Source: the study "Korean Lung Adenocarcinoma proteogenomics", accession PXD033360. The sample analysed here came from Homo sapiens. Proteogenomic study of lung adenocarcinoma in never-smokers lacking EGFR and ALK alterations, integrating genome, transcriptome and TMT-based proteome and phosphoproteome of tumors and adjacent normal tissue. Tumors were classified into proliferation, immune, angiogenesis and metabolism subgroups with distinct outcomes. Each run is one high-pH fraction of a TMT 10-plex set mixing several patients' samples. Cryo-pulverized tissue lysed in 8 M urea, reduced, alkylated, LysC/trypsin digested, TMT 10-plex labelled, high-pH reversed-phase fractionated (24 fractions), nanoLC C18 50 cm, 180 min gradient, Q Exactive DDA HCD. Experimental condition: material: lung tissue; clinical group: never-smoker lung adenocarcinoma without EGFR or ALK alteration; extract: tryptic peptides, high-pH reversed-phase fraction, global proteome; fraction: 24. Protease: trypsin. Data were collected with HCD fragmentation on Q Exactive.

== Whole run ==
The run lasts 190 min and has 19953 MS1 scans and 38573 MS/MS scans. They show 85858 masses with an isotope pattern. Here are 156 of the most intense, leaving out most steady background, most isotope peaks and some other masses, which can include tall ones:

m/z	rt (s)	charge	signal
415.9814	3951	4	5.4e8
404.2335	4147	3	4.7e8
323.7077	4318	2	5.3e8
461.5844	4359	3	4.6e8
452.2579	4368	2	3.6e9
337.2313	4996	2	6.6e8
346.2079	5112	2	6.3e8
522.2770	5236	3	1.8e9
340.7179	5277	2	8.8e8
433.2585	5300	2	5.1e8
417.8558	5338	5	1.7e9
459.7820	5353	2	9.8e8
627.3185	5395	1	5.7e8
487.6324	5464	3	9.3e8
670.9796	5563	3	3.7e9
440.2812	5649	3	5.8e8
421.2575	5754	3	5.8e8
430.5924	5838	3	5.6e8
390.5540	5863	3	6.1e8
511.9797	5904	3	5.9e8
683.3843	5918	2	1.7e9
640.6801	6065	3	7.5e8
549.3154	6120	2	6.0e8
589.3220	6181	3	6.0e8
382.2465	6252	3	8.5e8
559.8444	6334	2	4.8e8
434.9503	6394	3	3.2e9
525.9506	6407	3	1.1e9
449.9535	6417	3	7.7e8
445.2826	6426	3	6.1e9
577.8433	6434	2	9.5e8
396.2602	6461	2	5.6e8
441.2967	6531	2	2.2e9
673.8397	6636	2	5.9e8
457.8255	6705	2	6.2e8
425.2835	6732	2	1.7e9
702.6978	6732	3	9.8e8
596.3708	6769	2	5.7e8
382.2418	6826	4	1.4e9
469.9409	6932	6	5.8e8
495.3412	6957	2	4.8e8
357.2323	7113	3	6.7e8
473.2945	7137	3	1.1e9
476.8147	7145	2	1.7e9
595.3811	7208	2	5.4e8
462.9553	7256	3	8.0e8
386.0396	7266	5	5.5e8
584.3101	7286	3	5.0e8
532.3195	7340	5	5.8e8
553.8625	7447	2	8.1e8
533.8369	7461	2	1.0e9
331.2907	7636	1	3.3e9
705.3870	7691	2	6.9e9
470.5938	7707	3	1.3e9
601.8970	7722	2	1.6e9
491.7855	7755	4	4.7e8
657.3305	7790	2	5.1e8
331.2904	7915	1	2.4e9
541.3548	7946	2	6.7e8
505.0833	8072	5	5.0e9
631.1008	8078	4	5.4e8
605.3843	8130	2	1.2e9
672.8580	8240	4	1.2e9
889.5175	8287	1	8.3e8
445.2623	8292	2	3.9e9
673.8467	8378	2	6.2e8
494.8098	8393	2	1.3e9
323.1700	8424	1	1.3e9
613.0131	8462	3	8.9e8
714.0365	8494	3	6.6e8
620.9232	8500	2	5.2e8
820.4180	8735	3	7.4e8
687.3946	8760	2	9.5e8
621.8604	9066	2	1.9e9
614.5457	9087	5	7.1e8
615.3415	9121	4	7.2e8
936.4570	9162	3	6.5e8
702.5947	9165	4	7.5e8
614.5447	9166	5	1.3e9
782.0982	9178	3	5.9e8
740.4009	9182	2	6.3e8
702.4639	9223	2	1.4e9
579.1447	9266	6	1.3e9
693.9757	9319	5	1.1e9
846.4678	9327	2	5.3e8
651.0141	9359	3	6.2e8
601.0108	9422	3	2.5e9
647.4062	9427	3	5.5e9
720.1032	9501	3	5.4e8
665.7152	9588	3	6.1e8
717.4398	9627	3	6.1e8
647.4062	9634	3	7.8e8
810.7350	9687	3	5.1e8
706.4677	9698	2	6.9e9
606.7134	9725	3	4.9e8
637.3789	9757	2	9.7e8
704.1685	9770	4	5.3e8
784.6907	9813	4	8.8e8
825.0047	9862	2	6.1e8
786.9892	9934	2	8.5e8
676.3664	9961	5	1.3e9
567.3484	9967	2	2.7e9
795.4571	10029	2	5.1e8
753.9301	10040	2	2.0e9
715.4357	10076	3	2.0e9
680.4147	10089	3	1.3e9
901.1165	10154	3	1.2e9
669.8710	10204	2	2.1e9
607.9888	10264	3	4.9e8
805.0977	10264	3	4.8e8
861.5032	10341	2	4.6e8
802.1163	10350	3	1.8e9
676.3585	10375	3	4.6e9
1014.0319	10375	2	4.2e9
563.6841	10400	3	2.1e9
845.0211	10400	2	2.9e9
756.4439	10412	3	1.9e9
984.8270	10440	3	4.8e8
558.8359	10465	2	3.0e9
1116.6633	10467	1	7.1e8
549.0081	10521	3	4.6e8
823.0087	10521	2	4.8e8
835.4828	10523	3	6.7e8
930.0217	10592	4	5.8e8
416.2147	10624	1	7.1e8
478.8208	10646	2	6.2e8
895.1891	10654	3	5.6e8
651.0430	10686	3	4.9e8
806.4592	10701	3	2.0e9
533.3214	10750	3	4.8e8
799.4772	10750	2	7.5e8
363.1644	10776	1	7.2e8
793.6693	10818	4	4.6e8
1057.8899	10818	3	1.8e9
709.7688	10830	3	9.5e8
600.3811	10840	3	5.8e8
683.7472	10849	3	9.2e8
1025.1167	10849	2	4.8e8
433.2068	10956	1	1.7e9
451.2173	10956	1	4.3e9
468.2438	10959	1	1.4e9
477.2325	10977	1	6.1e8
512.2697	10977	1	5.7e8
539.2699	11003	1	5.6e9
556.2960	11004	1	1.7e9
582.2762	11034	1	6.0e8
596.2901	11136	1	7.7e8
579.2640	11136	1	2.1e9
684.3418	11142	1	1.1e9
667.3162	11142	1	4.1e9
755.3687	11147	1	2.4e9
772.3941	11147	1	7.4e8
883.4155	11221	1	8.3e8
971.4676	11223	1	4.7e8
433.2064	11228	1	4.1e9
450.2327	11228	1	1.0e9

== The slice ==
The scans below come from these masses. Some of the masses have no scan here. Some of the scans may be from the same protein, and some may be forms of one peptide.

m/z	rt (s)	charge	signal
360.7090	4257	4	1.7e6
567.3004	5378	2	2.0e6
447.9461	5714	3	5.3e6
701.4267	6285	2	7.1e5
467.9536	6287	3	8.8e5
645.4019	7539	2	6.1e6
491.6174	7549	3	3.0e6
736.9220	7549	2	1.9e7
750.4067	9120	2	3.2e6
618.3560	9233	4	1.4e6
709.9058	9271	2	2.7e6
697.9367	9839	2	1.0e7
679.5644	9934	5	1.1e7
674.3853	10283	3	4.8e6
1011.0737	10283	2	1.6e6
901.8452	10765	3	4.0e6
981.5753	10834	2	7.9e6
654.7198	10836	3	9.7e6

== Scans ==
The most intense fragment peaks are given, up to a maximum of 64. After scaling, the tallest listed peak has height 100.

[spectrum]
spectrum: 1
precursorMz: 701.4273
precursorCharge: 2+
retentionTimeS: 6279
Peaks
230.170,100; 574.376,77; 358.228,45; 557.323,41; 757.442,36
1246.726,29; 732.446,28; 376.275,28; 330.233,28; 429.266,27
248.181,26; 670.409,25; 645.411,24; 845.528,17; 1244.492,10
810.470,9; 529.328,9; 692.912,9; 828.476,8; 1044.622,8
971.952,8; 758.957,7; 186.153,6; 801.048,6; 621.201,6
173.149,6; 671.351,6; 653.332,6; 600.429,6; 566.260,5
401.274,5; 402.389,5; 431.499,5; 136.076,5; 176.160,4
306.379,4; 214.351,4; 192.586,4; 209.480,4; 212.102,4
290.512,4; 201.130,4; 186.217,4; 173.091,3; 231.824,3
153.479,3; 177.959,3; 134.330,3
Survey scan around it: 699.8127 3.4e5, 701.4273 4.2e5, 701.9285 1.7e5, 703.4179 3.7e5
Explained peaks: 230.170: whole tag; 330.233: a1; 358.228: b1; 376.275: y1; 401.274: a2; 429.266: b2; 529.328: a3; 557.323: b3; 574.376: y3; 645.411: y4; 670.409: b4; 692.912: precursor-17^2+; 732.446: y5; 757.442: b5; 810.470: b6-18; 828.476: b6; 845.528: y6; 1044.622: y8
Possible identities:
  [+229.1629]-QAQLSAPTK[+229.1629] (confident, 99%)

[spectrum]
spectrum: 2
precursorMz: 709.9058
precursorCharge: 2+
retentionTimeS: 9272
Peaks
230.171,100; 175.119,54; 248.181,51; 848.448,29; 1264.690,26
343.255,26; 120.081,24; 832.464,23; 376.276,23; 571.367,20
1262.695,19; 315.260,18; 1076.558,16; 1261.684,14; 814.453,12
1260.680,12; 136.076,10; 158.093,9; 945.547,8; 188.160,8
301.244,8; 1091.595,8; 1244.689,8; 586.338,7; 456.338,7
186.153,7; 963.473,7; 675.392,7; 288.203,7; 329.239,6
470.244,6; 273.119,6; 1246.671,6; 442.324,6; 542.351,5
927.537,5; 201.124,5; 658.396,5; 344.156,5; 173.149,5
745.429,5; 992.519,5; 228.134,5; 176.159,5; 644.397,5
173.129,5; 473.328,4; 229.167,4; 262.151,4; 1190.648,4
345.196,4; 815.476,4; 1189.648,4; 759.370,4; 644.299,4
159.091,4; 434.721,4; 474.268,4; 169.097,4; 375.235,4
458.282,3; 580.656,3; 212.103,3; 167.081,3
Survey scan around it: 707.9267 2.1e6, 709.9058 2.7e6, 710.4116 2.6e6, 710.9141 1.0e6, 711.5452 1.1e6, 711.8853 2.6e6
Explained peaks: 158.093: y1-17; 175.119: y1; 230.171: whole tag; 273.119: y2-17; 315.260: a1; 343.255: b1; 344.156: y3-17; 456.338: b2; 474.268: y4; 571.367: b3; 658.396: b4; 745.429: b5; 814.453: b6-18; 832.464: b6; 848.448: y8; 927.537: b7-18; 945.547: b7; 963.473: y9; 1076.558: y10; 1244.689: b10
Possible identities:
  [+229.1629]-LLDSSSILADR (confident, 99%)

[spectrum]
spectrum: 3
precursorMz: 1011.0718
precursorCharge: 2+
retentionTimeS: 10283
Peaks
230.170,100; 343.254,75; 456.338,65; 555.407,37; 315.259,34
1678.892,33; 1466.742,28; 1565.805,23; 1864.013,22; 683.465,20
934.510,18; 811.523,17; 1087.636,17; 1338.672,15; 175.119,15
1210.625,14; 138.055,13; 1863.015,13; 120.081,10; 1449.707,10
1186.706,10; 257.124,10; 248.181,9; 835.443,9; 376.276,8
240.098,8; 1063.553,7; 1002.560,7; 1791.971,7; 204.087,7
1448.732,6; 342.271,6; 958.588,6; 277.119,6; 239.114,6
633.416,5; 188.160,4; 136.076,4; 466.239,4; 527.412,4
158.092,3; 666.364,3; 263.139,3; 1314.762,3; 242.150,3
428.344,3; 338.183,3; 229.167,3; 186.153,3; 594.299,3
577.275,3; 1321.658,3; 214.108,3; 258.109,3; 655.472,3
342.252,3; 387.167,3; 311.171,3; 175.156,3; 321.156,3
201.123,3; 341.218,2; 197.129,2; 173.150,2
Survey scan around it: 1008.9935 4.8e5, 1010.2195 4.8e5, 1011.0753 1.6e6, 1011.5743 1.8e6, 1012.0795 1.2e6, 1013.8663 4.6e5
Explained peaks: 120.081: F immonium; 136.076: Y immonium; 158.092: y1-17; 175.119: y1; 230.170: whole tag; 242.150: internal-QL; 257.124: internal-QQ; 277.119: internal-FE; 315.259: a1; 321.156: y2-17; 338.183: y2; 341.218: internal-LVQ; 343.254: b1; 428.344: a2; 456.338: b2; 466.239: y3; 527.412: a3; 555.407: b3; 577.275: y4-17; 594.299: y4; 655.472: a4; 683.465: b4; 811.523: b5; 835.443: y6; 934.510: y7; 958.588: b6; 1002.560: precursor-17^2+; 1063.553: y8; 1087.636: b7; 1186.706: b8; 1210.625: y9; 1314.762: b9; 1321.658: y10-17; 1338.672: y10; 1448.732: y11-18; 1449.707: y11-17; 1466.742: y11; 1565.805: y12; 1678.892: y13
Possible identities:
  [+229.1629]-ILVQQFEVQLQQYR (confident, 99%)

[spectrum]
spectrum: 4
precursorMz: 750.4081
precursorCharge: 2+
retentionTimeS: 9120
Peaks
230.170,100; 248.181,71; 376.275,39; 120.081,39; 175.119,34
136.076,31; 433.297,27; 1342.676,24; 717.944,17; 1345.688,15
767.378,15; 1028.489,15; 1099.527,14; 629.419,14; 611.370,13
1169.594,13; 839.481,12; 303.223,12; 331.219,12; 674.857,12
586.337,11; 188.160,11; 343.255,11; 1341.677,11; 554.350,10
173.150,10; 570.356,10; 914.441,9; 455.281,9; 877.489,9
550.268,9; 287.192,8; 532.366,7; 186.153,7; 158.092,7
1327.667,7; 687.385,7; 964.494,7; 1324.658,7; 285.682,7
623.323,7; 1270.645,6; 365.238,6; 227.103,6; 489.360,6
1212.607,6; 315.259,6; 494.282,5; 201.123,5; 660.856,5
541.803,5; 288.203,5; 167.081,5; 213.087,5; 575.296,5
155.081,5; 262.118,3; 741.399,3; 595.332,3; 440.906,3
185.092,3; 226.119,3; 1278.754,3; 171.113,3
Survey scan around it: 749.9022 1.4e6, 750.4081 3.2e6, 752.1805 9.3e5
Explained peaks: 120.081: F immonium; 136.076: Y immonium; 158.092: y1-17; 175.119: y1; 230.170: whole tag; 288.203: y2; 303.223: a1; 331.219: b1; 494.282: b2; 595.332: a3; 623.323: b3; 741.399: precursor-18^2+; 767.378: b5; 877.489: y8; 914.441: b6; 1028.489: b7; 1099.527: b8; 1169.594: y10; 1212.607: b9
Possible identities:
  [+229.1629]-TYEGSFNALLR (confident, 99%)

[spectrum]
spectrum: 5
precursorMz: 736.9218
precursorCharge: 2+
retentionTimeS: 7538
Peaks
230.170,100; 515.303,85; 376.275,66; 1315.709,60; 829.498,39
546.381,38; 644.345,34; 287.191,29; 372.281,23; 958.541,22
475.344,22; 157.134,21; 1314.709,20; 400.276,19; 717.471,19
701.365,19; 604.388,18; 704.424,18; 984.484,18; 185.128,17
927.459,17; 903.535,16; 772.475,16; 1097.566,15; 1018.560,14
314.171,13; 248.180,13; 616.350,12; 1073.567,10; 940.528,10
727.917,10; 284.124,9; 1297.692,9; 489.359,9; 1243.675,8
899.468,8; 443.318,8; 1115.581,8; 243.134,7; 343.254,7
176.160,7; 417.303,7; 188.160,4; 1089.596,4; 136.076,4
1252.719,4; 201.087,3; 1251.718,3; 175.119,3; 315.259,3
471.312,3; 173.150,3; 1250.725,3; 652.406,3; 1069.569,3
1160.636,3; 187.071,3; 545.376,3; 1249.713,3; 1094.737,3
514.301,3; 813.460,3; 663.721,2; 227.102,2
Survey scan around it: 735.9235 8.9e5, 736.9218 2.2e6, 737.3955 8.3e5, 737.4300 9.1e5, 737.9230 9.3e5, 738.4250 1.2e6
Explained peaks: 187.071: internal-EG; 227.102: internal-PE; 230.170: whole tag; 284.124: internal-EGP; 287.191: b1; 372.281: a2; 376.275: y1; 400.276: b2; 489.359: y2; 515.303: b3; 546.381: y3; 616.350: a4; 644.345: b4; 701.365: b5; 727.917: precursor-18^2+; 772.475: y5; 829.498: y6; 899.468: a7; 927.459: b7; 940.528: y7-18; 958.541: y7; 984.484: b8; 1069.569: a9; 1073.567: y8; 1097.566: b9
Possible identities:
  [+229.1629]-GIDEGPEGLK[+229.1629] (confident, 99%)

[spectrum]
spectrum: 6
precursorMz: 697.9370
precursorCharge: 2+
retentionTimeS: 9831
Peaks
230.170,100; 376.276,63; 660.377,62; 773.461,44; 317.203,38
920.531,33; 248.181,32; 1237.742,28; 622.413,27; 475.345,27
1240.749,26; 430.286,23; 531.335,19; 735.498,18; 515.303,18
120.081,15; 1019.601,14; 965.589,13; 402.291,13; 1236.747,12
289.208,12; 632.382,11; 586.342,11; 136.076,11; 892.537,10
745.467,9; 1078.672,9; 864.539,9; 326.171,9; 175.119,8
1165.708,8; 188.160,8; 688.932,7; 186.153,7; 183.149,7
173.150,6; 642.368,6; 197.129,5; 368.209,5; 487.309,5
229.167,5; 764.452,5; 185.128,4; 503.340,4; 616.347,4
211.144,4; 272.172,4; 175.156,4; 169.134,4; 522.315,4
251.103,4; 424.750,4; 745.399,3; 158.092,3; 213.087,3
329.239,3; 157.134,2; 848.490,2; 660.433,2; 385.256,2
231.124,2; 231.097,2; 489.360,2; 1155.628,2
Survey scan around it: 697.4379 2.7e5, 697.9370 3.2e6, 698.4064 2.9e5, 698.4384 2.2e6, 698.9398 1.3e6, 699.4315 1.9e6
Explained peaks: 120.081: F immonium; 213.087: internal-TE-18; 230.170: whole tag; 231.097: internal-TE; 289.208: a1; 317.203: b1; 376.276: y1; 402.291: a2; 430.286: b2; 475.345: y2; 503.340: a3; 531.335: b3; 622.413: y3; 632.382: a4; 642.368: b4-18; 660.377: b4; 688.932: precursor-18^2+; 735.498: y4; 745.467: a5; 773.461: b5; 864.539: y5; 892.537: a6; 920.531: b6; 965.589: y6; 1019.601: b7; 1078.672: y7
Possible identities:
  [+229.1629]-SLTELFVK[+229.1629] (confident, 99%)

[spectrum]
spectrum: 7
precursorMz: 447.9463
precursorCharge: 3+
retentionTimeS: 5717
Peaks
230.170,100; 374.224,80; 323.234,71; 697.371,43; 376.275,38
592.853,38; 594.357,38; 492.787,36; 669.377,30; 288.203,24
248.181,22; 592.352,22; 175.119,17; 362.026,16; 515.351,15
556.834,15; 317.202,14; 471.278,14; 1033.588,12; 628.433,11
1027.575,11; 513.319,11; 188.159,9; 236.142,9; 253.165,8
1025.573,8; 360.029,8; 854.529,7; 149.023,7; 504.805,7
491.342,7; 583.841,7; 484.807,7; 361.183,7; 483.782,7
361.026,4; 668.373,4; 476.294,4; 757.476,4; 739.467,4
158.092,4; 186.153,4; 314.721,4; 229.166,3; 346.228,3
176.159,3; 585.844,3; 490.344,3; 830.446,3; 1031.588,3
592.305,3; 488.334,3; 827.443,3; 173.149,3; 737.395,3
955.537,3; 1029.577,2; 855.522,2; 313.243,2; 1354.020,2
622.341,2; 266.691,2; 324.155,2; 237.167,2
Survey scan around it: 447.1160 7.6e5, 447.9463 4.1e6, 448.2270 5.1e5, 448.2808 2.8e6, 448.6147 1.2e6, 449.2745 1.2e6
Explained peaks: 230.170: whole tag; 266.691: y2^2+; 314.721: y3-17^2+; 317.202: b1; 323.234: y3^2+; 324.155: internal-PPE; 346.228: a2; 374.224: b2; 376.275: y1; 471.278: b3; 476.294: y6-17^2+; 483.782: b7^2+; 484.807: y6^2+; 504.805: y7-17^2+; 513.319: y7^2+; 515.351: y2-17; 628.433: y3-17; 669.377: a5; 697.371: b5; 757.476: y4-17; 854.529: y5-17
Possible identities:
  [+229.1629]-SGPPELRK[+229.1629] (confident, 99%)

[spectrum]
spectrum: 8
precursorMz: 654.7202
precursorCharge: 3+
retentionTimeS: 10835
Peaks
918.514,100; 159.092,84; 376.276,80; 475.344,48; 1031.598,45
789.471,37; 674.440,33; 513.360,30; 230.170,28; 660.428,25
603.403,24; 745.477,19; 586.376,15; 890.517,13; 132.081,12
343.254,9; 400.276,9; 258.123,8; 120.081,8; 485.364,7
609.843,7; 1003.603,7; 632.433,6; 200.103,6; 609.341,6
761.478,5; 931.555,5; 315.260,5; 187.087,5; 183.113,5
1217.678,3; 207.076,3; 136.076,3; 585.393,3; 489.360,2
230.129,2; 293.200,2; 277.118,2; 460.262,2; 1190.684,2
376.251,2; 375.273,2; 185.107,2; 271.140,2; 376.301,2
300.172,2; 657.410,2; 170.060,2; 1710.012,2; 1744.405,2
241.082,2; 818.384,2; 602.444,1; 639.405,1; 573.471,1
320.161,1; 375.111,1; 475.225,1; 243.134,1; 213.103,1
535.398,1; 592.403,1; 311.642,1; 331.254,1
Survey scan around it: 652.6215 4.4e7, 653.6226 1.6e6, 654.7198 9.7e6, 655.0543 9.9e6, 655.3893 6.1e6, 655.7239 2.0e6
Explained peaks: 120.081: F immonium; 159.092: W immonium; 200.103: internal-AQ; 230.129: internal-WA-28; 230.170: whole tag; 243.134: internal-EL; 258.123: internal-WA; 271.140: internal-AAQ; 277.118: internal-FE; 300.172: internal-LW; 315.260: a1; 343.254: b1; 376.276: y1; 400.276: b2; 475.344: y2; 485.364: a3; 513.360: b3; 585.393: y3-18; 586.376: y3-17; 603.403: y3; 632.433: a4; 657.410: y4-17; 660.428: b4; 674.440: y4; 745.477: y5; 761.478: a5; 789.471: b5; 890.517: a6; 918.514: b6; 931.555: y6; 1003.603: a7; 1031.598: b7; 1217.678: b8
Possible identities:
  [+229.1629]-LGLFEELWAAQVK[+229.1629] (confident, 99%)

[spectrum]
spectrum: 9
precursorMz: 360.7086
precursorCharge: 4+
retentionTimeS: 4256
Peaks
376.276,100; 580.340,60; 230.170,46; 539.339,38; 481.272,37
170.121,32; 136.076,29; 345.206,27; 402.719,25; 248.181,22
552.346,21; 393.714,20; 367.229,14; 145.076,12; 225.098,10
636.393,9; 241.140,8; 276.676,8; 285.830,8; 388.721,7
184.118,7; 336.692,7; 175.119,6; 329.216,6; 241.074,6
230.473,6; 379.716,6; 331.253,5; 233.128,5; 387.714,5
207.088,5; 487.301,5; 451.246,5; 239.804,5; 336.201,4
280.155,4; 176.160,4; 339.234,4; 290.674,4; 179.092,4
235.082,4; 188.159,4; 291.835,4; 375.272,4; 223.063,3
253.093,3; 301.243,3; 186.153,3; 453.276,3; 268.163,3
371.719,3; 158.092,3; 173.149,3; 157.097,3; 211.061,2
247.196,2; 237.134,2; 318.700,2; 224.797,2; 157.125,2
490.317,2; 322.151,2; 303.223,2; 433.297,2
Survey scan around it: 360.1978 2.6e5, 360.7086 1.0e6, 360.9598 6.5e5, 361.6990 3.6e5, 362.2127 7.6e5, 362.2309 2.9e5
Explained peaks: 136.076: Y immonium; 184.118: b1^2+; 207.088: internal-HS-18; 225.098: internal-HS; 230.170: whole tag; 237.134: internal-VH; 239.804: b4^3+; 241.140: b2^2+; 290.674: b3^2+; 318.700: y3^2+; 322.151: internal-HSP; 339.234: a1; 367.229: b1; 376.276: y1; 393.714: b5-18^2+; 402.719: b5^2+; 451.246: b6^2+; 453.276: a2; 481.272: b2; 539.339: y2; 552.346: a3; 580.340: b3; 636.393: y3
Possible identities:
  [+229.1629]-HNVHSPYK[+229.1629] (confident, 99%)

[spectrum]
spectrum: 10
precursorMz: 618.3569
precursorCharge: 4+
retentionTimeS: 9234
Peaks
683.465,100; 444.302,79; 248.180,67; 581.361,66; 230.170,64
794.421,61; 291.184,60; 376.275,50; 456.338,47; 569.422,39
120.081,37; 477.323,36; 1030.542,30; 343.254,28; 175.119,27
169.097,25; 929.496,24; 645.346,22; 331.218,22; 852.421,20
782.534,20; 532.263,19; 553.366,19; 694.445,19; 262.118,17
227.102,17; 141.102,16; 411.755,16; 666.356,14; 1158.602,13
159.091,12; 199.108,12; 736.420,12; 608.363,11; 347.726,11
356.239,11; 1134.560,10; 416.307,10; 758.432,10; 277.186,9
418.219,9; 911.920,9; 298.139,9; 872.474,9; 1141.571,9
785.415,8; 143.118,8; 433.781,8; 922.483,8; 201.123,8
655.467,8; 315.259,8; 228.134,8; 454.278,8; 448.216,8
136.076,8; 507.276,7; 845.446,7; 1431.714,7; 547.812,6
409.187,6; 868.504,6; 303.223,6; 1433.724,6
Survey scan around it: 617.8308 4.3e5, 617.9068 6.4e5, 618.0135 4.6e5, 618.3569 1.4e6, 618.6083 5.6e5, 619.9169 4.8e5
Explained peaks: 230.170: whole tag; 315.259: a1; 343.254: b1; 376.275: y1; 454.278: internal-PTVR; 456.338: b2; 477.323: y2; 569.422: b3; 608.363: y3; 655.467: a4; 666.356: internal-PTVRPD; 683.465: b4; 736.420: y4; 782.534: b5; 785.415: y12-18^2+; 794.421: y12^2+; 922.483: y6; 1134.560: y8
Possible identities:
  [+229.1629]-LLLNVTPTVRPDADQMTK[+229.1629] (confident, 99%)

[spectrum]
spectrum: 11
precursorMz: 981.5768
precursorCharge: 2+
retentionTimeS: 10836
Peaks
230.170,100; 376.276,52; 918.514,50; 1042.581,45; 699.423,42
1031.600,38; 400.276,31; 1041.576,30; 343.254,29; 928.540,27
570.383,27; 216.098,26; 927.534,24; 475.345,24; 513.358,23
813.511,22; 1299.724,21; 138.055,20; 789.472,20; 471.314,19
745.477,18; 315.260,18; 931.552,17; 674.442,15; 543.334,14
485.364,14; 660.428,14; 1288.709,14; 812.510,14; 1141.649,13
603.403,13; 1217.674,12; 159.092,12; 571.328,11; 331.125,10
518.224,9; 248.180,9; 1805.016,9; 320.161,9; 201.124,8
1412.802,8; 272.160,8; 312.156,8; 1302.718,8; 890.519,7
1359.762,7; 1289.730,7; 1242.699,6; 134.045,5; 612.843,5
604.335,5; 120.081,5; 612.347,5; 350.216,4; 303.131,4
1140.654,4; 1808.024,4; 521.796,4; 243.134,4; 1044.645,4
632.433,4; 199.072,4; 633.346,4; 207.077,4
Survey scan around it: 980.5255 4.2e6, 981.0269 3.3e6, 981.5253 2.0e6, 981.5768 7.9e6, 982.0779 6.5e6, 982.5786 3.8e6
The same neutral mass as scan 8, in a different charge state and at about the same time. Shared peaks include scan 8's b7, b8, y1, y2, y3, y4, y5 and y6.
Explained peaks: 120.081: F immonium; 159.092: W immonium; 230.170: whole tag; 243.134: internal-EL; 315.260: a1; 343.254: b1; 376.276: y1; 400.276: b2; 475.345: y2; 485.364: a3; 513.358: b3; 603.403: y3; 632.433: a4; 660.428: b4; 674.442: y4; 745.477: y5; 789.472: b5; 890.519: a6; 918.514: b6; 931.552: y6; 1031.600: b7; 1044.645: y7; 1217.674: b8; 1288.709: b9; 1302.718: y9; 1359.762: b10
Possible identities:
  [+229.1629]-LGLFEELWAAQVK[+229.1629] (confident, 99%)

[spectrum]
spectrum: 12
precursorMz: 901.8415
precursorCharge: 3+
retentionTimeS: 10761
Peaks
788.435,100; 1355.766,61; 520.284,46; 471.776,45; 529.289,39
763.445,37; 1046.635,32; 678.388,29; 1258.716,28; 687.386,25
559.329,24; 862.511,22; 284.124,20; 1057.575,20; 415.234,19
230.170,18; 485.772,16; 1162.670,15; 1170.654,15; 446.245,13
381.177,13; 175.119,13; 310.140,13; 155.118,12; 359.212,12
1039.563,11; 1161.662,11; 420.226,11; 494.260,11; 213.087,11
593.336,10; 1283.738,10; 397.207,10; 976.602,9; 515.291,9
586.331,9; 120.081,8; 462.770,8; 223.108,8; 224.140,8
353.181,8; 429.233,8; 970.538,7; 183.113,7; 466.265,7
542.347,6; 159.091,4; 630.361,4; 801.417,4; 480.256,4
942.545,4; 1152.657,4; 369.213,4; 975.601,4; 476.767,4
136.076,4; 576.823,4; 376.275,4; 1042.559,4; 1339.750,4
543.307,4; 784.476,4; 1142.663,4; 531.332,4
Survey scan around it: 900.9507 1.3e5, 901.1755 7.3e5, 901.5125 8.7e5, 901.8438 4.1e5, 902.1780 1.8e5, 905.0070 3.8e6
Explained peaks: 120.081: F immonium; 175.119: y1; 230.170: whole tag; 284.124: internal-PDA; 310.140: internal-PPD; 359.212: b1; 381.177: internal-PPDA; 397.207: internal-PDAL; 446.245: b2; 480.256: y4; 494.260: internal-PPDAL; 531.332: a3; 559.329: b3; 593.336: y5; 678.388: y13^2+; 687.386: b4; 763.445: y7; 862.511: y8; 970.538: b7-64; 975.601: y9; 976.602: y9 isotope; 1046.635: y10; 1057.575: b8-64; 1161.662: y11; 1162.670: y11 isotope; 1170.654: b9-64; 1258.716: y12; 1283.738: b10-64; 1355.766: y13
Possible identities:
  [+229.1629]-ESLQM[+15.9949]SLSLLPPDALVGLITFGR isolated at M+1 (confident, 99%)

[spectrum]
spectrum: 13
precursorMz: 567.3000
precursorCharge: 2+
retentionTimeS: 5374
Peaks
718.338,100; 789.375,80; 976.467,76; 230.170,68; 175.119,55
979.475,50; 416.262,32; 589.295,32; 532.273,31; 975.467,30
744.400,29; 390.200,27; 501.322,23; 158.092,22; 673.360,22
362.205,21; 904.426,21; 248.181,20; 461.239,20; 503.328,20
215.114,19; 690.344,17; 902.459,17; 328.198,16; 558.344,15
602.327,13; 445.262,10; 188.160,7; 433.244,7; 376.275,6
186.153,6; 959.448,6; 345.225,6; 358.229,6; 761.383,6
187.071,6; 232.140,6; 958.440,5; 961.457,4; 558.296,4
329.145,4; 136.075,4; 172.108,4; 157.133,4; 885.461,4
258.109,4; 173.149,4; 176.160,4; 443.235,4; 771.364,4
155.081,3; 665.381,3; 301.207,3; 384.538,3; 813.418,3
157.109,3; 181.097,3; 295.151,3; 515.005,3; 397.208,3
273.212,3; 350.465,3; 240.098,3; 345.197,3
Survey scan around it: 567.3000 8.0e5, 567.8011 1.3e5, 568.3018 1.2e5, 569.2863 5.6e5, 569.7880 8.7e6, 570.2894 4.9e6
Explained peaks: 157.109: y1-18; 158.092: y1-17; 175.119: y1; 187.071: internal-GE; 215.114: y2-17; 230.170: whole tag; 232.140: y2; 240.098: internal-AGE-18; 258.109: internal-AGE; 328.198: y3-17; 329.145: internal-AAGE; 345.225: y3; 362.205: a1; 390.200: b1; 416.262: y4; 433.244: a2; 461.239: b2; 532.273: b3; 558.296: precursor-18^2+; 589.295: b4; 602.327: y6; 673.360: y7; 690.344: a5; 718.338: b5; 744.400: y8; 761.383: a6; 771.364: b6-18; 789.375: b6; 902.459: b7
Possible identities:
  [+229.1629]-C[+57.0215]AAGEALGR (confident, 99%)

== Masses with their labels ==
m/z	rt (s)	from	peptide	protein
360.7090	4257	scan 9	[+229.1629]-HNVHSPYK[+229.1629]	CHAMP1
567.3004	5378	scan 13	[+229.1629]-C[+57.0215]AAGEALGR	HEATR5B
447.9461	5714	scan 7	[+229.1629]-SGPPELRK[+229.1629]	CHAMP1
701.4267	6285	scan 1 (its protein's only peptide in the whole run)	[+229.1629]-QAQLSAPTK[+229.1629]	COL11A1 (rests on one peptide)
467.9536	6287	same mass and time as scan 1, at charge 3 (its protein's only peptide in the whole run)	[+229.1629]-QAQLSAPTK[+229.1629]	COL11A1 (rests on one peptide)
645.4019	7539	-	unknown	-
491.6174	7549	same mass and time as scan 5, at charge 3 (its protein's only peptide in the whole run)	[+229.1629]-GIDEGPEGLK[+229.1629]	GPD1L (rests on one peptide)
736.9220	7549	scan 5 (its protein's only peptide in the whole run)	[+229.1629]-GIDEGPEGLK[+229.1629]	GPD1L (rests on one peptide)
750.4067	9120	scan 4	[+229.1629]-TYEGSFNALLR	HEATR5B
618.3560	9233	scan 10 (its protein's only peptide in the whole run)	[+229.1629]-LLLNVTPTVRPDADQMTK[+229.1629]	SCYL2 (rests on one peptide)
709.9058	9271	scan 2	[+229.1629]-LLDSSSILADR	SEC23B (or a close relative)
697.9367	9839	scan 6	[+229.1629]-SLTELFVK[+229.1629]	TRNT1
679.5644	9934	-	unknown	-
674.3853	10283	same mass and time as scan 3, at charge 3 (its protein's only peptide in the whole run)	[+229.1629]-ILVQQFEVQLQQYR	NUP58 (rests on one peptide)
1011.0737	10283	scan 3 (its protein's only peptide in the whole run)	[+229.1629]-ILVQQFEVQLQQYR	NUP58 (rests on one peptide)
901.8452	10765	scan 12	[+229.1629]-ESLQM[+15.9949]SLSLLPPDALVGLITFGR isolated at M+1	SEC23B
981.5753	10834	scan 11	[+229.1629]-LGLFEELWAAQVK[+229.1629]	TARS2
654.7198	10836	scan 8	[+229.1629]-LGLFEELWAAQVK[+229.1629]	TARS2

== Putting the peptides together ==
- Scans 2 and 12: 2 peptides of Protein transport protein Sec23B (SEC23B, Q15437). These scans cover residues 149-171 and 638-648 of its 767 residues. 1 of the peptides could also come from a close relative.
- Scans 4 and 13: 2 peptides of HEAT repeat-containing protein 5B (HEATR5B, Q9P2D3). These scans cover residues 684-694 and 870-878 of its 2071 residues.
- Scans 7 and 9: 2 peptides of Chromosome alignment-maintaining phosphoprotein 1 (CHAMP1, Q96JM3). These scans cover residues 392-399 and 732-739 of its 812 residues.